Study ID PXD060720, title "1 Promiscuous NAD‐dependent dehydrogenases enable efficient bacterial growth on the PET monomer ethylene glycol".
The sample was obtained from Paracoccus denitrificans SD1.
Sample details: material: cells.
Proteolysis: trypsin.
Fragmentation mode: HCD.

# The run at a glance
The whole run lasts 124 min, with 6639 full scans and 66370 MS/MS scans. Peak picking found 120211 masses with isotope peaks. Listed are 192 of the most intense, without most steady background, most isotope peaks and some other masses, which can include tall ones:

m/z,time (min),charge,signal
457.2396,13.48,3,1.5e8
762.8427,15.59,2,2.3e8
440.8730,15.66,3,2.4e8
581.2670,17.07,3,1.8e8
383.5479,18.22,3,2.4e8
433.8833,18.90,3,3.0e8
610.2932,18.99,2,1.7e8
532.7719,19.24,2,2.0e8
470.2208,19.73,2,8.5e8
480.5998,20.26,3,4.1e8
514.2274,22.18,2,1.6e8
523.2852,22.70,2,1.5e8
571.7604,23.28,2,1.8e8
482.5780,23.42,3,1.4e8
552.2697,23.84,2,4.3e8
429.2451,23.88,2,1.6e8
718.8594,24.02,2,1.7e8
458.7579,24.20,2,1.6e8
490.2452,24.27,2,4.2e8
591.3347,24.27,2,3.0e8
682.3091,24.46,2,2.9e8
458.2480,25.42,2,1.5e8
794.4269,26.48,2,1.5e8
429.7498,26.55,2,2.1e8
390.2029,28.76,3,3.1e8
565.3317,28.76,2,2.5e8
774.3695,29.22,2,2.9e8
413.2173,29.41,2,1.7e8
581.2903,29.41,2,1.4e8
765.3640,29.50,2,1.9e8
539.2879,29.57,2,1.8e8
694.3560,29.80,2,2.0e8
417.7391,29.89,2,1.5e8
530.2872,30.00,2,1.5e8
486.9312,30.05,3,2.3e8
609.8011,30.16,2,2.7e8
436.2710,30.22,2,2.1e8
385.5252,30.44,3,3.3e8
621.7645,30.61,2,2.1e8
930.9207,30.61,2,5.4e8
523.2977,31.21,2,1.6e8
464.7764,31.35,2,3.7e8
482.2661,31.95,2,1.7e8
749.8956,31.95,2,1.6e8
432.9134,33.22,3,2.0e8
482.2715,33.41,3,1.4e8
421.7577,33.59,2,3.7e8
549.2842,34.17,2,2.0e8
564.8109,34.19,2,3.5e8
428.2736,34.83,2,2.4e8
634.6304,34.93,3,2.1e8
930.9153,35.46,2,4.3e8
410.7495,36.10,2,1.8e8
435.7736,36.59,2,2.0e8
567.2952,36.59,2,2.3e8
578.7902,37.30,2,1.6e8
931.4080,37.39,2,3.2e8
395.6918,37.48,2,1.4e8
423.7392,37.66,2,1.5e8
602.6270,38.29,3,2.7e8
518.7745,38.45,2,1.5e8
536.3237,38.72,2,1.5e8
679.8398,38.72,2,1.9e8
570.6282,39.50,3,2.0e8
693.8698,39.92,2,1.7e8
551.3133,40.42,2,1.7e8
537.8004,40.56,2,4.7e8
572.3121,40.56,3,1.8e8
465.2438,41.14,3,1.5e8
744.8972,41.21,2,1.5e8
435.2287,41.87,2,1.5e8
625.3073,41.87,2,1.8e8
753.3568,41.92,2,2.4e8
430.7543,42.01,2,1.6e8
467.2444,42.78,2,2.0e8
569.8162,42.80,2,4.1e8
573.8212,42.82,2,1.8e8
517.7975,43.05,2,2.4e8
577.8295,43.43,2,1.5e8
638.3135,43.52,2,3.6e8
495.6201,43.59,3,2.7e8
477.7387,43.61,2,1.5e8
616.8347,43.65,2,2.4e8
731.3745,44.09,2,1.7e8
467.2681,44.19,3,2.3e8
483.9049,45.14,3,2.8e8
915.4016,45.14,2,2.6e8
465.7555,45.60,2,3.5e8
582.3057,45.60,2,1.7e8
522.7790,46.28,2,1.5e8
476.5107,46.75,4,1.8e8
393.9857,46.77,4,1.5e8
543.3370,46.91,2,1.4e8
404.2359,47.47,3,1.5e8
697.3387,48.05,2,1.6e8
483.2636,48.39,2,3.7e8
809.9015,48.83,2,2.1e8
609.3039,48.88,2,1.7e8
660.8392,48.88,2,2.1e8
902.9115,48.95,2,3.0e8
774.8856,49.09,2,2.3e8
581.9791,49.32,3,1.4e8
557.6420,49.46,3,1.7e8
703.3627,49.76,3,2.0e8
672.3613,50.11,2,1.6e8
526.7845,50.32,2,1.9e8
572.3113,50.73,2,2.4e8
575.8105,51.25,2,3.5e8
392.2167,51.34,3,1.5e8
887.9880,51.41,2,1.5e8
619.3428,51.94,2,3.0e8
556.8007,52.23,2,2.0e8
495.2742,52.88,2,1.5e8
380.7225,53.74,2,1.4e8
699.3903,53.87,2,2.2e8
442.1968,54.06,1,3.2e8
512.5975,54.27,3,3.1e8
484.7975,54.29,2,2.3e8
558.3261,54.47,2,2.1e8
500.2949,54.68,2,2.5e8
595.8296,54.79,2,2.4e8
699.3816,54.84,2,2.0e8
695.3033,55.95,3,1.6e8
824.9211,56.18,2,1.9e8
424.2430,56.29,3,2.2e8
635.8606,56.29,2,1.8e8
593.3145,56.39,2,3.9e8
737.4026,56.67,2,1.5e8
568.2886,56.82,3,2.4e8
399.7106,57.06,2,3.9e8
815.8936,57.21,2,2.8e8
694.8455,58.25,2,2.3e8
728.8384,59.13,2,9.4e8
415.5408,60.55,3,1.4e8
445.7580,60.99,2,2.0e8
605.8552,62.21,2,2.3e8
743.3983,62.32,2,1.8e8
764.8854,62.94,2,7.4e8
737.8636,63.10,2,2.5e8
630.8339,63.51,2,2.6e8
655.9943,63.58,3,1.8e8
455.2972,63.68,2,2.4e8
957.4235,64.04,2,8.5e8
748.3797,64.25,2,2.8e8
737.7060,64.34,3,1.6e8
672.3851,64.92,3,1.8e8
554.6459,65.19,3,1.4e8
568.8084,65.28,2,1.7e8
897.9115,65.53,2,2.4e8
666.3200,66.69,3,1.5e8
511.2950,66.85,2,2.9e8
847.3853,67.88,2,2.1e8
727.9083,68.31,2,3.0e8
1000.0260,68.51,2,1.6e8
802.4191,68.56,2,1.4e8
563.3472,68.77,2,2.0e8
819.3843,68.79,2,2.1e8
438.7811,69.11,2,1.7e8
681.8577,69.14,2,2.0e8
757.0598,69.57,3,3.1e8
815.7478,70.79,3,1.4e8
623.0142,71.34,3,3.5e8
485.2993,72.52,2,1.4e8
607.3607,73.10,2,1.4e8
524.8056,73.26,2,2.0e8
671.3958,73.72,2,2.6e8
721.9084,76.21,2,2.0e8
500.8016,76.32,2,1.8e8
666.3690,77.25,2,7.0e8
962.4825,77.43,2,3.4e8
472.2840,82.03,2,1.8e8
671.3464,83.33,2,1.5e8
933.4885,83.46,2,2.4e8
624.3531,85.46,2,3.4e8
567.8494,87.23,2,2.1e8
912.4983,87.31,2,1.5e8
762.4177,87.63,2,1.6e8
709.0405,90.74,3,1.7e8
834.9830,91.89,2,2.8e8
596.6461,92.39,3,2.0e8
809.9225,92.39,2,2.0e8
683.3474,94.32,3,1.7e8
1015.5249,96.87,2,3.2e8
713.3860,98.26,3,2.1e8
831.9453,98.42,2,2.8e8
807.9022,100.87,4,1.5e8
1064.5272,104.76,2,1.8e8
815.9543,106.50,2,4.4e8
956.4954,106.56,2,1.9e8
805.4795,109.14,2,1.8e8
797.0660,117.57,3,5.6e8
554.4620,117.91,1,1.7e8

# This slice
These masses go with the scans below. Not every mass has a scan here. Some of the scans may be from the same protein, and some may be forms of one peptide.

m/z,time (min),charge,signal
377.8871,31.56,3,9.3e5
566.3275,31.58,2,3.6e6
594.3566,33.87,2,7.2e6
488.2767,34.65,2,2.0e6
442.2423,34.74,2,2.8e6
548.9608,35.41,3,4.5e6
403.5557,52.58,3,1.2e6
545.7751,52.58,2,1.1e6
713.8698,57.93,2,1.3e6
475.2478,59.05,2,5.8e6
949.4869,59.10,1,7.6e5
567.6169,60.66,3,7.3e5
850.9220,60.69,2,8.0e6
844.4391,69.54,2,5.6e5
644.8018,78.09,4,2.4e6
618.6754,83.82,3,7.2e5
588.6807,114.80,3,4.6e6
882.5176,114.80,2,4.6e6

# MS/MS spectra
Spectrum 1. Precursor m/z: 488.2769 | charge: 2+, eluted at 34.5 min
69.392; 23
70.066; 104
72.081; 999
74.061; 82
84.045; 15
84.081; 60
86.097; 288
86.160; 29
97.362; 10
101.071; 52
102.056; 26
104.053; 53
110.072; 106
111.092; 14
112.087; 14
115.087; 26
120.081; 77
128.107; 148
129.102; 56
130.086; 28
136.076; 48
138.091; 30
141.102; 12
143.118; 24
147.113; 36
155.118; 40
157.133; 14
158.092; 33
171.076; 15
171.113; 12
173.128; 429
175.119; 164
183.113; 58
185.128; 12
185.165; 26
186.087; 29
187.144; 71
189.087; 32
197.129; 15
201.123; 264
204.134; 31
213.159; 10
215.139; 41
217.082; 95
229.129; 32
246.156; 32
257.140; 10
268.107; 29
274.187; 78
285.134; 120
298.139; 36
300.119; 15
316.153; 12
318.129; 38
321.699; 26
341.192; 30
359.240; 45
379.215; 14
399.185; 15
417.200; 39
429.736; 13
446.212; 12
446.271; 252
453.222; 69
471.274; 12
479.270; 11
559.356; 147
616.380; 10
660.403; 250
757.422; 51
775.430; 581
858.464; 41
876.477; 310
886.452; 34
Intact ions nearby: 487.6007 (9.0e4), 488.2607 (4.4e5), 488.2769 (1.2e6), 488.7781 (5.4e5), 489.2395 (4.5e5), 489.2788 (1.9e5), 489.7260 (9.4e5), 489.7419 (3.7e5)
Leading candidate: VTDTLSLAR (confidence 0.99)
Assigned peaks:
* 72.081 = imm. V
* 74.061 = imm. T
* 86.097 = imm. L/I
* 112.087 = imm. R-NH3
* 157.133 = LA-CO internal
* 158.092 = y(1)-NH3
* 173.128 = a(2)
* 175.119 = y(1)
* 183.113 = b(2)-H2O
* 185.128 = LA internal
* 187.144 = TL-CO internal
* 189.087 = TD-CO internal
* 197.129 = TL-H2O internal
* 201.123 = b(2)
* 215.139 = TL internal
* 217.082 = TD internal
* 229.129 = y(2)-NH3
* 246.156 = y(2)
* 298.139 = b(3)-H2O
* 300.119 = TDT-H2O internal
* 316.153 = b(3)
* 318.129 = TDT internal
* 321.699 = y(6)-H2O(2+)
* 359.240 = y(3)
* 379.215 = y(7)-H2O(2+)
* 399.185 = b(4)-H2O
* 417.200 = b(4)
* 429.736 = y(8)-H2O(2+)
* 446.271 = y(4)
* 479.270 = parent-H2O(2+)
* 559.356 = y(5)
* 660.403 = y(6)
* 757.422 = y(7)-H2O
* 775.430 = y(7)
* 858.464 = y(8)-H2O
* 876.477 = y(8)

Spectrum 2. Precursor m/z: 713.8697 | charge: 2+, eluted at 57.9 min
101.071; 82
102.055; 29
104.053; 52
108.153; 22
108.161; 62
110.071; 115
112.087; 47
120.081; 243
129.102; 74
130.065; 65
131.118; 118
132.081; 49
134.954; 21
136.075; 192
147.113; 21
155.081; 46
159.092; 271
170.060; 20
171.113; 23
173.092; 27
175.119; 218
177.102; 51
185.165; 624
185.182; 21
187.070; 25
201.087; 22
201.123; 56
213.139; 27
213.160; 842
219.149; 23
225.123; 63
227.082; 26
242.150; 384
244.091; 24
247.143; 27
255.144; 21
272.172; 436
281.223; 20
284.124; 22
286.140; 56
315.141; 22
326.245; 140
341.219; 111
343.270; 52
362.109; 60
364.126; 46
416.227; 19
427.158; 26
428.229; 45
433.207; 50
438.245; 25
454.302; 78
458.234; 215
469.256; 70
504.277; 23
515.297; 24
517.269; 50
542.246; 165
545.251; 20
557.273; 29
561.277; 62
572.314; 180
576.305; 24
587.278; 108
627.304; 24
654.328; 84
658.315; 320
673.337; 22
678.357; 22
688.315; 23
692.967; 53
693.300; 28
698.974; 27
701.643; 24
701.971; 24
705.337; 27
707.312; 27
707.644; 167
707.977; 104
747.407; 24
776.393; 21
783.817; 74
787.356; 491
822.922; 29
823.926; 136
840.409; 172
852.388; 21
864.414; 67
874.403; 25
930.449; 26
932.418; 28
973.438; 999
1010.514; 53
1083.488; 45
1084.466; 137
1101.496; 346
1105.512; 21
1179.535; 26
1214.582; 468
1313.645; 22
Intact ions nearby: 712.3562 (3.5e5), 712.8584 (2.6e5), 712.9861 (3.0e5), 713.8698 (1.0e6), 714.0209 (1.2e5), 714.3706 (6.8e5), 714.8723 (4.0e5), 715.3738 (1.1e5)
Leading candidate: IVLQWEAEGEPR (confidence 0.99)
Assigned peaks:
* 101.071 = imm. Q
* 102.055 = imm. E
* 112.087 = imm. R-NH3
* 159.092 = imm. W
* 173.092 = EA-CO internal
* 175.119 = y(1)
* 185.165 = a(2)
* 187.070 = EG internal
* 201.087 = EA internal
* 213.160 = b(2)
* 242.150 = LQ internal
* 255.144 = y(2)-NH3
* 272.172 = y(2)
* 284.124 = GEP internal
* 326.245 = b(3)
* 341.219 = VLQ internal
* 428.229 = LQW internal
* 454.302 = b(4)
* 458.234 = y(4)
* 542.246 = y(9)-H2O(2+)
* 557.273 = LQWE internal
* 587.278 = y(5)
* 658.315 = y(6)
* 787.356 = y(7)
* 973.438 = y(8)
* 1083.488 = y(9)-H2O
* 1084.466 = y(9)-NH3
* 1101.496 = y(9)
* 1214.582 = y(10)
* 1313.645 = y(11)

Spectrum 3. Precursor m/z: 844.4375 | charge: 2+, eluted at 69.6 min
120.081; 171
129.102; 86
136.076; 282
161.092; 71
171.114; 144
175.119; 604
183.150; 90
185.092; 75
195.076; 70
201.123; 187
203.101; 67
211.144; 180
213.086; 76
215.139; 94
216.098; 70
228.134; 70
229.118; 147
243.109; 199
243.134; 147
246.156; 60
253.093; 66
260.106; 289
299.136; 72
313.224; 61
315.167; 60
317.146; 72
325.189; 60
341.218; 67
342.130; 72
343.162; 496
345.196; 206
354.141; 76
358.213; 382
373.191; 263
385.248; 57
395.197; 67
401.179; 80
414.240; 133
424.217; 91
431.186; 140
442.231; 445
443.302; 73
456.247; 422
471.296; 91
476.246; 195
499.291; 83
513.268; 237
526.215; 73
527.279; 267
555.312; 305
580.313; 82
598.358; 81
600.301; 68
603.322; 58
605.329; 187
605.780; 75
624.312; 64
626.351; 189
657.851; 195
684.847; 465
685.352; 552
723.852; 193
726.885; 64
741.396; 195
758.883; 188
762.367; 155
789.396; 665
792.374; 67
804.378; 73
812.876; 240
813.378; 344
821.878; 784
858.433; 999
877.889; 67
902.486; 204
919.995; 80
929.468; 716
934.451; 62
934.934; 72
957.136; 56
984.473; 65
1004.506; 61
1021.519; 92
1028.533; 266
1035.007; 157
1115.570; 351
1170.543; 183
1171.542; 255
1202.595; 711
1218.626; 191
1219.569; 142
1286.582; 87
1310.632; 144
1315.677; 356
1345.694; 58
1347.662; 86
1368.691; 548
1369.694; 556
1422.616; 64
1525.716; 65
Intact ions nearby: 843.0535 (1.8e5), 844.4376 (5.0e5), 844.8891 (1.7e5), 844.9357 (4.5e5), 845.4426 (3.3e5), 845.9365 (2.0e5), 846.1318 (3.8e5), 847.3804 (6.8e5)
Leading candidate: AGMILSSVAPGLDTEAR (confidence 0.99)
Assigned peaks:
* 175.119 = y(1)
* 246.156 = y(2)
* 260.106 = b(3)
* 325.189 = VAPG internal
* 345.196 = a(4)
* 358.213 = MIL internal
* 373.191 = b(4)
* 476.246 = y(4)
* 741.396 = b(8)-H2O
* 858.433 = y(8)
* 929.468 = y(9)
* 1028.533 = y(10)
* 1115.570 = y(11)
* 1202.595 = y(12)
* 1315.677 = y(13)

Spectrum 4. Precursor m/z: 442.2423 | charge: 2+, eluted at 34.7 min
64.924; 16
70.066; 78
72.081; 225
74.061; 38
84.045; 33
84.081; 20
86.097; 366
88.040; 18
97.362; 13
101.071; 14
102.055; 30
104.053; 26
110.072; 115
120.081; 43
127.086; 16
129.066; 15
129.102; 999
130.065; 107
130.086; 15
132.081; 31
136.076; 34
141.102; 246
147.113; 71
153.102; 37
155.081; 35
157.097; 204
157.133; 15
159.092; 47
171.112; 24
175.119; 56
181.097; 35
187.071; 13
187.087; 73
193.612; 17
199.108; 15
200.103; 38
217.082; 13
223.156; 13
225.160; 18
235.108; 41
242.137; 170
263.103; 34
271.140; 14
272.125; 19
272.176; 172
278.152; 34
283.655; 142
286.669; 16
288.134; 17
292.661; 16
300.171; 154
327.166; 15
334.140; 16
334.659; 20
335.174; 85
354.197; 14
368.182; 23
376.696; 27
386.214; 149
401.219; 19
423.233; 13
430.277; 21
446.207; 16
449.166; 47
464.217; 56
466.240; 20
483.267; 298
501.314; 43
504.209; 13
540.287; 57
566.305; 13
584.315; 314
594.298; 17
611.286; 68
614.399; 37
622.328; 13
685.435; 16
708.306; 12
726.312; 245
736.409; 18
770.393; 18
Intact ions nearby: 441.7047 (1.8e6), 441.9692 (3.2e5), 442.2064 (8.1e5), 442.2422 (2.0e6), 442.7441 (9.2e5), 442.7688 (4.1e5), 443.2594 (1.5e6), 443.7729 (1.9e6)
Leading candidate: LWTPPGGR (confidence 0.99)
Assigned peaks:
* 70.066 = imm. P
* 74.061 = imm. T
* 86.097 = imm. L/I
* 159.092 = imm. W
* 175.119 = y(1)
* 193.612 = y(4)(2+)
* 242.137 = y(5)(2+)
* 272.176 = a(2)
* 283.655 = y(6)-H2O(2+)
* 292.661 = y(6)(2+)
* 300.171 = b(2)
* 376.696 = y(7)-H2O(2+)
* 386.214 = y(4)
* 401.219 = b(3)
* 466.240 = y(5)-NH3
* 483.267 = y(5)
* 566.305 = y(6)-H2O
* 584.315 = y(6)
* 770.393 = y(7)

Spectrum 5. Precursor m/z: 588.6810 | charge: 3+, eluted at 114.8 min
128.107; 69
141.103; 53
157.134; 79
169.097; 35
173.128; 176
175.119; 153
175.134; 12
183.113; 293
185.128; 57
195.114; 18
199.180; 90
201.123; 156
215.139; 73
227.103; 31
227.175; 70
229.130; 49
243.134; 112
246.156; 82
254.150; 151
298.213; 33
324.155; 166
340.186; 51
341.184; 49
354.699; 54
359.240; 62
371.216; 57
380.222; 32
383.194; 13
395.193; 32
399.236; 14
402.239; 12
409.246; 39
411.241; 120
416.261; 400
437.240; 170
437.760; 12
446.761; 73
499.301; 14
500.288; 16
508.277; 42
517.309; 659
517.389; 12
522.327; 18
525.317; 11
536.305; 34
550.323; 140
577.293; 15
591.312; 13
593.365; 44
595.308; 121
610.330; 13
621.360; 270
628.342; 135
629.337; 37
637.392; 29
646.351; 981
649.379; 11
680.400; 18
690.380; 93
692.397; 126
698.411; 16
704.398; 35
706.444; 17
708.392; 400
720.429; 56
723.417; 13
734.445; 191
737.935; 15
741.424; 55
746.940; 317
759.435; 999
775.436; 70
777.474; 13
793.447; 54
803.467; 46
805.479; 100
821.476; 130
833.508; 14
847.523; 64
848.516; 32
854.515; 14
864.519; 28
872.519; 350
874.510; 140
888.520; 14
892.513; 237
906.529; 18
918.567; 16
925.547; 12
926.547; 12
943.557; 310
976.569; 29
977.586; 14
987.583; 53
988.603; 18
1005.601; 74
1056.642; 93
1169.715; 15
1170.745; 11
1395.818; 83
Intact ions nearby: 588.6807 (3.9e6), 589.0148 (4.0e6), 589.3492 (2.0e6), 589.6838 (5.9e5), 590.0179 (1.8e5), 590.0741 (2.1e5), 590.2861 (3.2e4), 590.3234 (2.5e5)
Leading candidate: VTAPPELLAIIETGLAR (confidence 0.99)
Assigned peaks:
* 141.103 = AP-CO internal
* 157.134 = LA-CO internal
* 169.097 = AP internal
* 173.128 = a(2)
* 175.119 = y(1)
* 183.113 = b(2)-H2O
* 185.128 = LA internal
* 195.114 = PP internal
* 199.180 = LL-CO internal
* 201.123 = b(2)
* 215.139 = EL-CO internal
* 227.103 = PE internal
* 227.175 = LL internal
* 229.130 = y(2)-NH3
* 243.134 = EL internal
* 246.156 = y(2)
* 254.150 = b(3)-H2O
* 298.213 = LLA internal
* 324.155 = PPE internal
* 340.186 = PEL internal
* 359.240 = y(3)
* 371.216 = y(7)-H2O(2+)
* 380.222 = y(7)(2+)
* 395.193 = APPE internal
* 399.236 = y(4)-NH3
* 416.261 = y(4)
* 437.240 = PPEL internal
* 499.301 = y(5)-H2O
* 500.288 = y(5)-NH3
* 517.309 = y(5)
* 550.323 = PPELL internal
* 577.293 = b(6)-H2O
* 595.308 = b(6)
* 621.360 = PPELLA internal
* 628.342 = y(6)-H2O
* 637.392 = PELLAI internal
* 646.351 = y(6)
* 680.400 = a(7)
* 690.380 = b(7)-H2O
* 698.411 = y(13)(2+)
* 708.392 = b(7)
* 737.935 = y(14)-H2O(2+)
* 741.424 = y(7)-H2O
* 746.940 = y(14)(2+)
* 759.435 = y(7)
* 803.467 = b(8)-H2O
* 821.476 = b(8)
* 854.515 = y(8)-H2O
* 864.519 = a(9)
* 872.519 = y(8)
* 874.510 = b(9)-H2O
* 892.513 = b(9)
* 925.547 = y(9)-H2O
* 926.547 = y(9)-H2O M+1
* 943.557 = y(9)
* 987.583 = b(10)-H2O
* 1005.601 = b(10)
* 1056.642 = y(10)
* 1169.715 = y(11)
* 1395.818 = y(13)

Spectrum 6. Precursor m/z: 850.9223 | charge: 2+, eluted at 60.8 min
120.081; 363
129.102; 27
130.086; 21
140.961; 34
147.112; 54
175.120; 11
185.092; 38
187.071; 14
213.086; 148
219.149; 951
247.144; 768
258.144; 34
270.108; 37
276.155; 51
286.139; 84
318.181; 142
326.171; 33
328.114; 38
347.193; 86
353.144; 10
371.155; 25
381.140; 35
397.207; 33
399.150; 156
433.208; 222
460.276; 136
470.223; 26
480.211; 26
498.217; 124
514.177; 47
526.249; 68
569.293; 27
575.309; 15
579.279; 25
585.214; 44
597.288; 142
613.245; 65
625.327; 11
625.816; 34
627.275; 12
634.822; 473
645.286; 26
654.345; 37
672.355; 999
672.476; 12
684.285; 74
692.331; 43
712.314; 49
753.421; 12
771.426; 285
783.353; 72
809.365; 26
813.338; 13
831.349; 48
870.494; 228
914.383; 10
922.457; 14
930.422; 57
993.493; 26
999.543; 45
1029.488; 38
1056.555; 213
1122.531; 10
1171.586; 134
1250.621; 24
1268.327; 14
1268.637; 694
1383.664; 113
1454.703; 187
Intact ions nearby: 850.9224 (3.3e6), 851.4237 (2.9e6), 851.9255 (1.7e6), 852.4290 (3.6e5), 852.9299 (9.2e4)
Leading candidate: FVADPDGEVVPDLAEK (confidence 0.99)
Assigned peaks:
* 120.081 = imm. F
* 129.102 = y(1)-H2O
* 130.086 = y(1)-NH3
* 147.112 = y(1)
* 185.092 = DP-CO internal
* 187.071 = AD internal
* 213.086 = DP internal
* 219.149 = a(2)
* 247.144 = b(2)
* 258.144 = y(2)-H2O
* 270.108 = PDG internal
* 276.155 = y(2)
* 286.139 = VAD internal
* 318.181 = b(3)
* 326.171 = PDL internal
* 328.114 = DPD internal
* 347.193 = y(3)
* 397.207 = PDLA internal
* 399.150 = ADPD internal
* 433.208 = b(4)
* 460.276 = y(4)
* 498.217 = PDGEV internal
* 526.249 = PDLAE internal
* 575.309 = y(5)
* 597.288 = PDGEVV internal
* 625.816 = y(12)-H2O(2+)
* 627.275 = b(6)-H2O
* 634.822 = y(12)(2+)
* 645.286 = b(6)
* 654.345 = y(6)-H2O
* 672.355 = y(6)
* 692.331 = y(13)(2+)
* 753.421 = y(7)-H2O
* 771.426 = y(7)
* 813.338 = b(8)-H2O
* 831.349 = b(8)
* 870.494 = y(8)
* 930.422 = b(9)
* 999.543 = y(9)
* 1029.488 = b(10)
* 1056.555 = y(10)
* 1171.586 = y(11)
* 1250.621 = y(12)-H2O
* 1268.637 = y(12)
* 1383.664 = y(13)
* 1454.703 = y(14)

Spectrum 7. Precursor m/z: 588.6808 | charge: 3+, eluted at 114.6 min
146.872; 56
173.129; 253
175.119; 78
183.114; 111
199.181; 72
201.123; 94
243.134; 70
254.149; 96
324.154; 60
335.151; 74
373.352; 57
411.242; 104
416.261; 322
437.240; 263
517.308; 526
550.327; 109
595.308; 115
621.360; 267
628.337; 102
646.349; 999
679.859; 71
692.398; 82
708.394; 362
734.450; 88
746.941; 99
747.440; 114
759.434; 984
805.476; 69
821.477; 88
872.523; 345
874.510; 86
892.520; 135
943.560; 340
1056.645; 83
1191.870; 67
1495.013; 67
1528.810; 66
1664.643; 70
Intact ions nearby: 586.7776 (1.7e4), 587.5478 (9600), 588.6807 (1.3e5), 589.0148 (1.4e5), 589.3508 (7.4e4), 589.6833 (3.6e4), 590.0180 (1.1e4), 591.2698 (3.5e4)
Same precursor as scan 5 and at about the same time. Recurring here: scan 5's y(4), y(5), y(6), y(7), y(8), y(9), y(10) and y(14)(2+).
Leading candidate: VTAPPELLAIIETGLAR (confidence 0.99)
Assigned peaks:
* 173.129 = a(2)
* 175.119 = y(1)
* 183.114 = b(2)-H2O
* 201.123 = b(2)
* 243.134 = EL internal
* 254.149 = b(3)-H2O
* 324.154 = PPE internal
* 416.261 = y(4)
* 437.240 = PPEL internal
* 517.308 = y(5)
* 550.327 = PPELL internal
* 595.308 = b(6)
* 621.360 = PPELLA internal
* 628.337 = y(6)-H2O
* 646.349 = y(6)
* 708.394 = b(7)
* 746.941 = y(14)(2+)
* 747.440 = y(14)(2+) M+1
* 759.434 = y(7)
* 821.477 = b(8)
* 872.523 = y(8)
* 874.510 = b(9)-H2O
* 892.520 = b(9)
* 943.560 = y(9)
* 1056.645 = y(10)

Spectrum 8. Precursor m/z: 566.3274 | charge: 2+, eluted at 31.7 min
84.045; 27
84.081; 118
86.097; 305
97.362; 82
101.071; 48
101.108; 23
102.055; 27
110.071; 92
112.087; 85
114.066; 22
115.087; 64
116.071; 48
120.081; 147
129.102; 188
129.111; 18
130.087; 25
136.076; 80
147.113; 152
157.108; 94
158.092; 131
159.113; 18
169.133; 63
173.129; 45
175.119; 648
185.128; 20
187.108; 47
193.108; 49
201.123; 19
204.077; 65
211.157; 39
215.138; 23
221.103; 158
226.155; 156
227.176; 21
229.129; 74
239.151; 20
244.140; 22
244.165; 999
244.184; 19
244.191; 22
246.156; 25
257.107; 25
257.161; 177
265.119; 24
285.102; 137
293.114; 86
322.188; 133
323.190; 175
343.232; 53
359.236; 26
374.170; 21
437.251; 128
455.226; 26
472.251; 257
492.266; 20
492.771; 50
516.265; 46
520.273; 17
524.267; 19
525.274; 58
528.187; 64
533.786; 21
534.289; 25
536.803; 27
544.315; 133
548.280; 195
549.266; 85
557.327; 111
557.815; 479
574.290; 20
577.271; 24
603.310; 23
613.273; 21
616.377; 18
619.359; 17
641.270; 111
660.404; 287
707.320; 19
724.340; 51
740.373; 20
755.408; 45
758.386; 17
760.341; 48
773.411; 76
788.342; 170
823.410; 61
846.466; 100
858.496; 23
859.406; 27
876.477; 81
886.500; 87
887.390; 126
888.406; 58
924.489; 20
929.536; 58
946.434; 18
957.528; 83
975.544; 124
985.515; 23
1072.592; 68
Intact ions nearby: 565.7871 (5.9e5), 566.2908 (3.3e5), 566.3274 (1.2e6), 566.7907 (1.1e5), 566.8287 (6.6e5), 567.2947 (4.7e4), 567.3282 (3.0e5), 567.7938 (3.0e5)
Relative to scan 1, the neutral mass is about 156.10 Da heavier. Shared peaks include scan 1's y(1), y(2), y(3), y(6) and y(8). Moved by the same mass: that scan's b(3) to 472.251 (b(4) here).
Leading candidate: RVTDTLSLAR (confidence 0.99)
Assigned peaks:
* 86.097 = imm. L/I
* 112.087 = imm. R-NH3
* 129.111 = a(1)
* 157.108 = y(1)-H2O
* 158.092 = y(1)-NH3
* 175.119 = y(1)
* 229.129 = y(2)-NH3
* 239.151 = b(2)-NH3
* 246.156 = y(2)
* 322.188 = y(6)-NH3(2+)
* 359.236 = y(3)
* 455.226 = b(4)-NH3
* 472.251 = b(4)
* 557.327 = parent-H2O(2+)
* 557.815 = parent-NH3(2+)
* 660.404 = y(6)
* 755.408 = b(7)-H2O
* 773.411 = b(7)
* 876.477 = y(8)
* 886.500 = b(8)
* 929.536 = a(9)
* 957.528 = b(9)
* 975.544 = y(9)
Further peaks fit a co-eluting peptide: M[Oxidation]HGGEIFVPK, charge 2, m/z 565.79; its peaks: y(1) 147.113, y(2) 244.165, b(2) 285.102, y(3) 343.232, b(5) 528.187, b(6) 641.270, b(7) 788.342, y(8) 846.466

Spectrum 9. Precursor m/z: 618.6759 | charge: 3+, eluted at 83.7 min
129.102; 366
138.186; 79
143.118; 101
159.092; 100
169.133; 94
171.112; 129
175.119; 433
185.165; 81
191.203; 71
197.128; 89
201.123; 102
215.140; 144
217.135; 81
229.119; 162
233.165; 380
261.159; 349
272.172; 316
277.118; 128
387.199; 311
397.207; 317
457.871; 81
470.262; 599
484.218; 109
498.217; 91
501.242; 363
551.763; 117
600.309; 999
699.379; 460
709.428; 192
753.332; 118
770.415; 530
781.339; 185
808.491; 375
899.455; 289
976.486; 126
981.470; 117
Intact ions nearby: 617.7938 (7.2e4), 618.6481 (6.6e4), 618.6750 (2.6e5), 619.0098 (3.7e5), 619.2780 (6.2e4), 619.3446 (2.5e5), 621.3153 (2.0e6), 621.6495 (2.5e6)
Leading candidate: IAKPVAEVFEAVVNPDR (confidence 0.99)
Assigned peaks:
* 143.118 = VA-CO internal
* 171.112 = VA internal
* 175.119 = y(1)
* 197.128 = b(4)-NH3(2+)
* 201.123 = EV-CO internal
* 229.119 = EV internal
* 277.118 = FE internal
* 387.199 = y(3)
* 397.207 = PVAE internal
* 484.218 = y(4)-NH3
* 501.242 = y(4)
* 600.309 = y(5)
* 699.379 = y(6)
* 709.428 = b(7)
* 770.415 = y(7)
* 808.491 = b(8)
* 899.455 = y(8)

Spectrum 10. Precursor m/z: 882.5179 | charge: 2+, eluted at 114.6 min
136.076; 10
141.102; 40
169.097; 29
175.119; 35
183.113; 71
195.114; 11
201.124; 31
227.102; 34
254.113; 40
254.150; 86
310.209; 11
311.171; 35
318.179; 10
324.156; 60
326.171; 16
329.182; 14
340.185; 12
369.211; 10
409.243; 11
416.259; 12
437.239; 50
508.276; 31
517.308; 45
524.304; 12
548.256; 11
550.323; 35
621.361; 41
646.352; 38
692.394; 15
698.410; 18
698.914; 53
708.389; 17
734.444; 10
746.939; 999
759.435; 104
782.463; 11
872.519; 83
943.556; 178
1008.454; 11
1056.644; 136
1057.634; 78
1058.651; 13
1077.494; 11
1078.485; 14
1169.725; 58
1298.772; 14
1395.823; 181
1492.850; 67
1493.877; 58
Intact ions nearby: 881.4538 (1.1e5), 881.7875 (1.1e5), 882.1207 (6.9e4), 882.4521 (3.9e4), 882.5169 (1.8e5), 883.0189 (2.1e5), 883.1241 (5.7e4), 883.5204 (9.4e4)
The same neutral mass as scan 5, in a different charge state and at about the same time. Shared peaks include that scan's y(7), y(8), y(9), y(10), y(11), y(13), y(13)(2+) and y(14)(2+).
Leading candidate: VTAPPELLAIIETGLAR (confidence 0.99)
Assigned peaks:
* 141.102 = AP-CO internal
* 169.097 = AP internal
* 175.119 = y(1)
* 183.113 = b(2)-H2O
* 195.114 = PP internal
* 201.124 = b(2)
* 227.102 = PE internal
* 254.150 = b(3)-H2O
* 324.156 = PPE internal
* 340.185 = PEL internal
* 369.211 = b(4)
* 416.259 = y(4)
* 437.239 = PPEL internal
* 517.308 = y(5)
* 524.304 = PELLA internal
* 550.323 = PPELL internal
* 621.361 = PPELLA internal
* 646.352 = y(6)
* 698.410 = y(13)(2+)
* 708.389 = b(7)
* 746.939 = y(14)(2+)
* 759.435 = y(7)
* 782.463 = y(15)(2+)
* 872.519 = y(8)
* 943.556 = y(9)
* 1056.644 = y(10)
* 1169.725 = y(11)
* 1298.772 = y(12)
* 1395.823 = y(13)
* 1492.850 = y(14)

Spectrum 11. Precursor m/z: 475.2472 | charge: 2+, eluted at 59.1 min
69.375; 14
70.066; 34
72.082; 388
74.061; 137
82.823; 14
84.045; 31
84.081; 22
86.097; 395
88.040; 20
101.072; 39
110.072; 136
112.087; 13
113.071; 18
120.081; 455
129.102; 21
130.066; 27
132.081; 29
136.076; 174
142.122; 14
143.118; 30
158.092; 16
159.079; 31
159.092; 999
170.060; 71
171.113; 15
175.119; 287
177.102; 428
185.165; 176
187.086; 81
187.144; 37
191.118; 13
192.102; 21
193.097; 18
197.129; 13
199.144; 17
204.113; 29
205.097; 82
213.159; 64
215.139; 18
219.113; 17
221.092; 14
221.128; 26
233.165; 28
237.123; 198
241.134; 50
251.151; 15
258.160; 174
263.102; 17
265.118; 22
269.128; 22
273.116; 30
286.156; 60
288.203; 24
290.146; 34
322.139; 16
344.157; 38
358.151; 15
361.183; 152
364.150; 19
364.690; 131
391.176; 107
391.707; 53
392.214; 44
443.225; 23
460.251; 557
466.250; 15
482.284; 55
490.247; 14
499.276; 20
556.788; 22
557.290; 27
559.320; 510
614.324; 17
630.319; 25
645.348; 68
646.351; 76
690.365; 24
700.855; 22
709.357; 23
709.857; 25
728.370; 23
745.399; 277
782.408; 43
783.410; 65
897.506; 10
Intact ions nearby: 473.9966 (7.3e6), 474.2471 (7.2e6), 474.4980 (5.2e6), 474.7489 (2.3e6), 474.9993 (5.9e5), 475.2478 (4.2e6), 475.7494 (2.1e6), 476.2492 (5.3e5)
Leading candidate: GFWVVADR (confidence 0.99)
Assigned peaks:
* 72.082 = imm. V
* 88.040 = imm. D
* 112.087 = imm. R-NH3
* 120.081 = imm. F
* 143.118 = VA-CO internal
* 158.092 = y(1)-NH3
* 159.092 = imm. W
* 171.113 = VA internal
* 175.119 = y(1)
* 177.102 = a(2)
* 187.086 = b(2)-H2O
* 199.144 = VV internal
* 205.097 = b(2)
* 258.160 = WV-CO internal
* 273.116 = y(2)-NH3
* 286.156 = WV internal
* 290.146 = y(2)
* 344.157 = y(3)-NH3
* 361.183 = y(3)
* 364.690 = y(6)-NH3(2+)
* 391.176 = b(3)
* 443.225 = y(4)-NH3
* 460.251 = y(4)
* 490.247 = b(4)
* 559.320 = y(5)
* 728.370 = y(6)-NH3
* 745.399 = y(6)

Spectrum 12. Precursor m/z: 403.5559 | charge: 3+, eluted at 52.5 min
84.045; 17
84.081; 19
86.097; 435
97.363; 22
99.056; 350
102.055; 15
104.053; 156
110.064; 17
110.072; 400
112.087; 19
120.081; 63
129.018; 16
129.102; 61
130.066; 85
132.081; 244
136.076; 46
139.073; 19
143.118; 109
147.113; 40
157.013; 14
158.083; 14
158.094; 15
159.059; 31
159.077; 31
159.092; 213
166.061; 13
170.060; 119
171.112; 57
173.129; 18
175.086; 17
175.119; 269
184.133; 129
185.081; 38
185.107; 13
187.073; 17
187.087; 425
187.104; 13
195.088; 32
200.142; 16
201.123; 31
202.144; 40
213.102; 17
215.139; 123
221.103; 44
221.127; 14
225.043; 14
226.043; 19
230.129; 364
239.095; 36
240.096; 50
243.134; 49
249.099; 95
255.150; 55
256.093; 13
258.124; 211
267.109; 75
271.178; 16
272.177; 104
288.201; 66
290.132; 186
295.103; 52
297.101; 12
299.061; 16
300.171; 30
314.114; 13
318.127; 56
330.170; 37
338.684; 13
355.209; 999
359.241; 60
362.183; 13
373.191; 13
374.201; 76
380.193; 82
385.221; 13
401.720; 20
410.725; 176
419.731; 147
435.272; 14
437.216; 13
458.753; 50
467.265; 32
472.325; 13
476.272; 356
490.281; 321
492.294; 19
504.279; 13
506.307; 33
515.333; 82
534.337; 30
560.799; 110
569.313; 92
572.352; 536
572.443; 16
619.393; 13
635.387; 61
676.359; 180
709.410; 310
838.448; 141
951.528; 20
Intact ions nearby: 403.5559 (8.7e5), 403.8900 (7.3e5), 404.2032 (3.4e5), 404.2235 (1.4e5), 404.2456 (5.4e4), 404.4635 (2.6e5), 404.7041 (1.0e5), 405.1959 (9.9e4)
Leading candidate: AWLEHGINLR (confidence 0.99)
Assigned peaks:
* 84.045 = imm. E-H2O
* 86.097 = imm. L/I
* 102.055 = imm. E
* 110.072 = imm. H
* 112.087 = imm. R-NH3
* 143.118 = GI-CO internal
* 158.094 = y(1)-NH3
* 159.092 = imm. W
* 171.112 = GI internal
* 175.119 = y(1)
* 195.088 = HG internal
* 215.139 = LE-CO internal
* 230.129 = a(2)
* 243.134 = LE internal
* 249.099 = EH-H2O internal
* 258.124 = b(2)
* 267.109 = EH internal
* 271.178 = y(2)-NH3
* 272.177 = WL-CO internal
* 288.201 = y(2)
* 300.171 = WL internal
* 355.209 = y(6)(2+)
* 362.183 = LEH-H2O internal
* 380.193 = LEH internal
* 385.221 = y(3)-NH3
* 410.725 = y(7)-H2O(2+)
* 419.731 = y(7)(2+)
* 437.216 = LEHG internal
* 467.265 = y(8)-H2O(2+)
* 476.272 = y(8)(2+)
* 515.333 = y(4)
* 560.799 = y(9)-NH3(2+)
* 569.313 = y(9)(2+)
* 572.352 = y(5)
* 709.410 = y(6)
* 838.448 = y(7)
* 951.528 = y(8)

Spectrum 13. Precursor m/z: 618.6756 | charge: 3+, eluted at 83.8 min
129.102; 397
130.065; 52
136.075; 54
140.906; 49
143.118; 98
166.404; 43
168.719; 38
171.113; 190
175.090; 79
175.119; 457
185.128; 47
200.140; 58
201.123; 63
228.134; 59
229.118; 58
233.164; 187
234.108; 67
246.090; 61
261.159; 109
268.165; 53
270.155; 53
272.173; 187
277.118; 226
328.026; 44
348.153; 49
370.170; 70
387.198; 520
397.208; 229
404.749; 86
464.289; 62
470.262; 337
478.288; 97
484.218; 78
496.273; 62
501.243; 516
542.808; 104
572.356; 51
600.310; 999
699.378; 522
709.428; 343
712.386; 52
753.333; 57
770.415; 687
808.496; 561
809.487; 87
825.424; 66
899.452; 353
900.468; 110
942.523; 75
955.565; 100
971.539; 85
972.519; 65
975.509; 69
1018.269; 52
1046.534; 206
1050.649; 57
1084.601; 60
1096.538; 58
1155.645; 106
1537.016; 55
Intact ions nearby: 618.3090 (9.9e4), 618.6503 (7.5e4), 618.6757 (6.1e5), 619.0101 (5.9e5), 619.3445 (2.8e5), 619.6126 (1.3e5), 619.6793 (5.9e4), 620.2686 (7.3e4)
Same precursor as scan 9 and at about the same time. Recurring here: scan 9's b(8), y(1), y(3), y(4), y(5), y(6), y(7) and y(8).
Leading candidate: IAKPVAEVFEAVVNPDR (confidence 0.99)
Assigned peaks:
* 143.118 = VA-CO internal
* 171.113 = VA internal
* 175.119 = y(1)
* 185.128 = b(2)
* 200.140 = AK internal
* 201.123 = EV-CO internal
* 229.118 = EV internal
* 268.165 = PVA internal
* 277.118 = FE internal
* 348.153 = FEA internal
* 370.170 = y(3)-NH3
* 387.198 = y(3)
* 397.208 = PVAE internal
* 404.749 = b(8)(2+)
* 478.288 = b(9)(2+)
* 484.218 = y(4)-NH3
* 501.243 = y(4)
* 542.808 = b(10)(2+)
* 600.310 = y(5)
* 699.378 = y(6)
* 709.428 = b(7)
* 770.415 = y(7)
* 808.496 = b(8)
* 899.452 = y(8)
* 955.565 = b(9)
* 1046.534 = y(9)
* 1084.601 = b(10)
* 1155.645 = b(11)

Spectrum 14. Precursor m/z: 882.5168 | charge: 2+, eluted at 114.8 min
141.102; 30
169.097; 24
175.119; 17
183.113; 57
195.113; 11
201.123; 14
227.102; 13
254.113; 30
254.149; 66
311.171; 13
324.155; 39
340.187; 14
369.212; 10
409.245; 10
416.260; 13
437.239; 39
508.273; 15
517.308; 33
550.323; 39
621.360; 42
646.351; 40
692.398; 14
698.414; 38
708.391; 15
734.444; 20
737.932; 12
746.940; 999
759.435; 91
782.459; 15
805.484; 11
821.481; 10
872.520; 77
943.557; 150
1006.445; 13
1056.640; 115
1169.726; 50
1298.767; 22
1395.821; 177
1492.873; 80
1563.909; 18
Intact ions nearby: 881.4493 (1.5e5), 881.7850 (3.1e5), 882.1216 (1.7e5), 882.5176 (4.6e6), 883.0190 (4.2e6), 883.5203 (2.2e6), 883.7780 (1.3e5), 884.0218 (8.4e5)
The same neutral mass as scan 7, in a different charge state and at about the same time. Recurring here: scan 7's y(4), y(5), y(6), y(7), y(8), y(9), y(10) and y(14)(2+).
Leading candidate: VTAPPELLAIIETGLAR (confidence 0.99)
Assigned peaks:
* 141.102 = AP-CO internal
* 169.097 = AP internal
* 175.119 = y(1)
* 183.113 = b(2)-H2O
* 195.113 = PP internal
* 201.123 = b(2)
* 227.102 = PE internal
* 254.149 = b(3)-H2O
* 324.155 = PPE internal
* 340.187 = PEL internal
* 369.212 = b(4)
* 416.260 = y(4)
* 437.239 = PPEL internal
* 517.308 = y(5)
* 550.323 = PPELL internal
* 621.360 = PPELLA internal
* 646.351 = y(6)
* 698.414 = y(13)(2+)
* 708.391 = b(7)
* 737.932 = y(14)-H2O(2+)
* 746.940 = y(14)(2+)
* 759.435 = y(7)
* 782.459 = y(15)(2+)
* 821.481 = b(8)
* 872.520 = y(8)
* 943.557 = y(9)
* 1056.640 = y(10)
* 1169.726 = y(11)
* 1298.767 = y(12)
* 1395.821 = y(13)
* 1492.873 = y(14)
* 1563.909 = y(15)

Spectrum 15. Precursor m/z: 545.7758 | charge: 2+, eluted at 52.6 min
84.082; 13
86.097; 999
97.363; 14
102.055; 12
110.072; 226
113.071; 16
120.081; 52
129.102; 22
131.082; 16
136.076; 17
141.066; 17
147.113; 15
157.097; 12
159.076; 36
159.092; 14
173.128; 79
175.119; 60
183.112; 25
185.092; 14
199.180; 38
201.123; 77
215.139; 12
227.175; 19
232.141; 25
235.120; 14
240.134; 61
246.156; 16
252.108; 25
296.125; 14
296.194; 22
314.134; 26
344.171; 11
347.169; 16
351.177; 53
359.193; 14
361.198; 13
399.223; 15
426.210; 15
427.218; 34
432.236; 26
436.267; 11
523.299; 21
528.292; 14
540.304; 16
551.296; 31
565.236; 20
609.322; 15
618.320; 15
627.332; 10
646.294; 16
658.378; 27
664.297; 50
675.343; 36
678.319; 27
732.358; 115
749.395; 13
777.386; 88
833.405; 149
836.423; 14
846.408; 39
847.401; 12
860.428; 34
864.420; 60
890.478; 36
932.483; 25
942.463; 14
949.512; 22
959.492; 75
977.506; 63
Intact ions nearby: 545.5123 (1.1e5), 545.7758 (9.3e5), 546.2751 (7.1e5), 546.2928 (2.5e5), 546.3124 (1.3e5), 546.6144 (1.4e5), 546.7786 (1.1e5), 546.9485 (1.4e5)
Leading candidate: GTVTGGWAWR (confidence 0.99)
Assigned peaks:
* 131.082 = a(2)
* 141.066 = b(2)-H2O
* 159.076 = b(2)
* 159.092 = imm. W
* 175.119 = y(1)
* 240.134 = b(3)-H2O
* 344.171 = y(2)-NH3
* 359.193 = b(4)
* 361.198 = y(2)
* 432.236 = y(3)
* 618.320 = y(4)
* 675.343 = y(5)
* 732.358 = y(6)
* 833.405 = y(7)
* 932.483 = y(8)

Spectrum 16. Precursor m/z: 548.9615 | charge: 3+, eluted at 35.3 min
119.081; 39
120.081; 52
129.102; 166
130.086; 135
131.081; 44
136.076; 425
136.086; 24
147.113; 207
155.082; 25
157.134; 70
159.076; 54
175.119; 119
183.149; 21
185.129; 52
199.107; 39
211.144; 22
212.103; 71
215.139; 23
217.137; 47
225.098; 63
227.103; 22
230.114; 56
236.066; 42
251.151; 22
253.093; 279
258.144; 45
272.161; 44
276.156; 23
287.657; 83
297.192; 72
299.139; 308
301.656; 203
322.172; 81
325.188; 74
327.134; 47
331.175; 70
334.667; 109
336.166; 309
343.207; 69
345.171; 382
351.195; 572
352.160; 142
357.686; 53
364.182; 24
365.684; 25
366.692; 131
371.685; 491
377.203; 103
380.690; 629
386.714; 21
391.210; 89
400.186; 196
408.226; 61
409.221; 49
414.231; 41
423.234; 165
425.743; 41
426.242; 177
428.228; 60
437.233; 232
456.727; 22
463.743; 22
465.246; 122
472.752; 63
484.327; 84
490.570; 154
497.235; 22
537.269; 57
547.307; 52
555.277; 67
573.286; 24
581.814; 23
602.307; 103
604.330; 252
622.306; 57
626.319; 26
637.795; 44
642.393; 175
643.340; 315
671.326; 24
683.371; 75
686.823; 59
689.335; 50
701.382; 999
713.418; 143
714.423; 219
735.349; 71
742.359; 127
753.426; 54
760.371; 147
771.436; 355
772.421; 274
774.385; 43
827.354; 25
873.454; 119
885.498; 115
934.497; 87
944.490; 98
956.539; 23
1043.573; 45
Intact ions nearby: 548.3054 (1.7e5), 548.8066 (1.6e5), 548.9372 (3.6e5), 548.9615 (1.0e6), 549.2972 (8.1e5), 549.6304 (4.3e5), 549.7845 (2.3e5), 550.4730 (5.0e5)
Leading candidate: DHVIHSALAPGGLTEK (confidence 0.99)
Assigned peaks:
* 129.102 = y(1)-H2O
* 130.086 = y(1)-NH3
* 131.081 = SA-CO internal
* 147.113 = y(1)
* 155.082 = PG internal
* 157.134 = AL-CO internal
* 159.076 = SA internal
* 185.129 = AL internal
* 212.103 = PGG internal
* 215.139 = LT internal
* 225.098 = a(2)
* 251.151 = IH internal
* 253.093 = b(2)
* 258.144 = y(2)-H2O
* 272.161 = SAL internal
* 276.156 = y(2)
* 301.656 = b(5)(2+)
* 325.188 = PGGL internal
* 336.166 = b(6)-H2O(2+)
* 345.171 = b(6)(2+)
* 351.195 = y(7)(2+)
* 352.160 = b(3)
* 371.685 = b(7)-H2O(2+)
* 377.203 = y(3)
* 380.690 = b(7)(2+)
* 386.714 = y(8)(2+)
* 409.221 = IHSA internal
* 428.228 = b(8)-H2O(2+)
* 437.233 = b(8)(2+)
* 463.743 = b(9)-H2O(2+)
* 465.246 = b(4)
* 472.752 = b(9)(2+)
* 547.307 = y(5)
* 555.277 = PGGLTE internal
* 581.814 = y(12)-H2O(2+)
* 602.307 = b(5)
* 604.330 = y(6)
* 671.326 = b(6)-H2O
* 683.371 = y(7)-H2O
* 689.335 = b(6)
* 701.382 = y(7)
* 742.359 = b(7)-H2O
* 760.371 = b(7)
* 772.421 = y(8)
* 873.454 = b(8)
* 885.498 = y(9)
* 944.490 = b(9)
* 956.539 = y(10)
* 1043.573 = y(11)
Further peaks fit a co-eluting peptide: YYEGTPVIR, charge 2, m/z 549.28; its peaks: y(1) 175.119, b(2) 327.134, y(4) 484.327, y(6) 642.393, y(7) 771.436, y(8) 934.497

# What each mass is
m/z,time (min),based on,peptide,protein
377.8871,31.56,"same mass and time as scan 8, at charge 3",RVTDTLSLAR,YlxR domain-containing protein (A1B586)
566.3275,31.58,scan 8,RVTDTLSLAR,YlxR domain-containing protein (A1B586)
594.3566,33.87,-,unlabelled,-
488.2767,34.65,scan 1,VTDTLSLAR,YlxR domain-containing protein (A1B586)
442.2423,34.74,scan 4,LWTPPGGR,YlxR domain-containing protein (A1B586)
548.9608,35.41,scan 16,DHVIHSALAPGGLTEK,YlxR domain-containing protein (A1B586)
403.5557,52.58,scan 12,AWLEHGINLR,Activator of Hsp90 ATPase 1 family protein (A1BAN9)
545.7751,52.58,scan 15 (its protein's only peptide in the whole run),GTVTGGWAWR,Formate dehydrogenase (Quinone-dependent) cytochrome b subunit (A1B5W7) (rests on one peptide)
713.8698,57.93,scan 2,IVLQWEAEGEPR,Activator of Hsp90 ATPase 1 family protein (A1BAN9)
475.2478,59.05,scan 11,GFWVVADR,YlxR domain-containing protein (A1B586)
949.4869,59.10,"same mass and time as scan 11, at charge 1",GFWVVADR,YlxR domain-containing protein (A1B586)
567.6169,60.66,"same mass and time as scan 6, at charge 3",FVADPDGEVVPDLAEK,YlxR domain-containing protein (A1B586)
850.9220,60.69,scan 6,FVADPDGEVVPDLAEK,YlxR domain-containing protein (A1B586)
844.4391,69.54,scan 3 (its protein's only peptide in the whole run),AGMILSSVAPGLDTEAR,Peptidase M23B (A1B500) (rests on one peptide)
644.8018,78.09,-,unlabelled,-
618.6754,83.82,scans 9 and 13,IAKPVAEVFEAVVNPDR,Activator of Hsp90 ATPase 1 family protein (A1BAN9)
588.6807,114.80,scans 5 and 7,VTAPPELLAIIETGLAR,YlxR domain-containing protein (A1B586)
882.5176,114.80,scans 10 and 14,VTAPPELLAIIETGLAR,YlxR domain-containing protein (A1B586)

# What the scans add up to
- Scans 1, 4, 5, 6, 7, 8, 10, 11, 14 and 16: 7 peptides of YlxR domain-containing protein (Pden_2593, A1B586). These scans cover residues 32-47, 52-59, 79-105, 143-150 and 167-182 of its 206 residues.
- Scans 2, 9, 12 and 13: 3 peptides of Activator of Hsp90 ATPase 1 family protein (Pden_4519, A1BAN9). These scans cover residues 11-27, 71-82 and 134-143 of its 148 residues.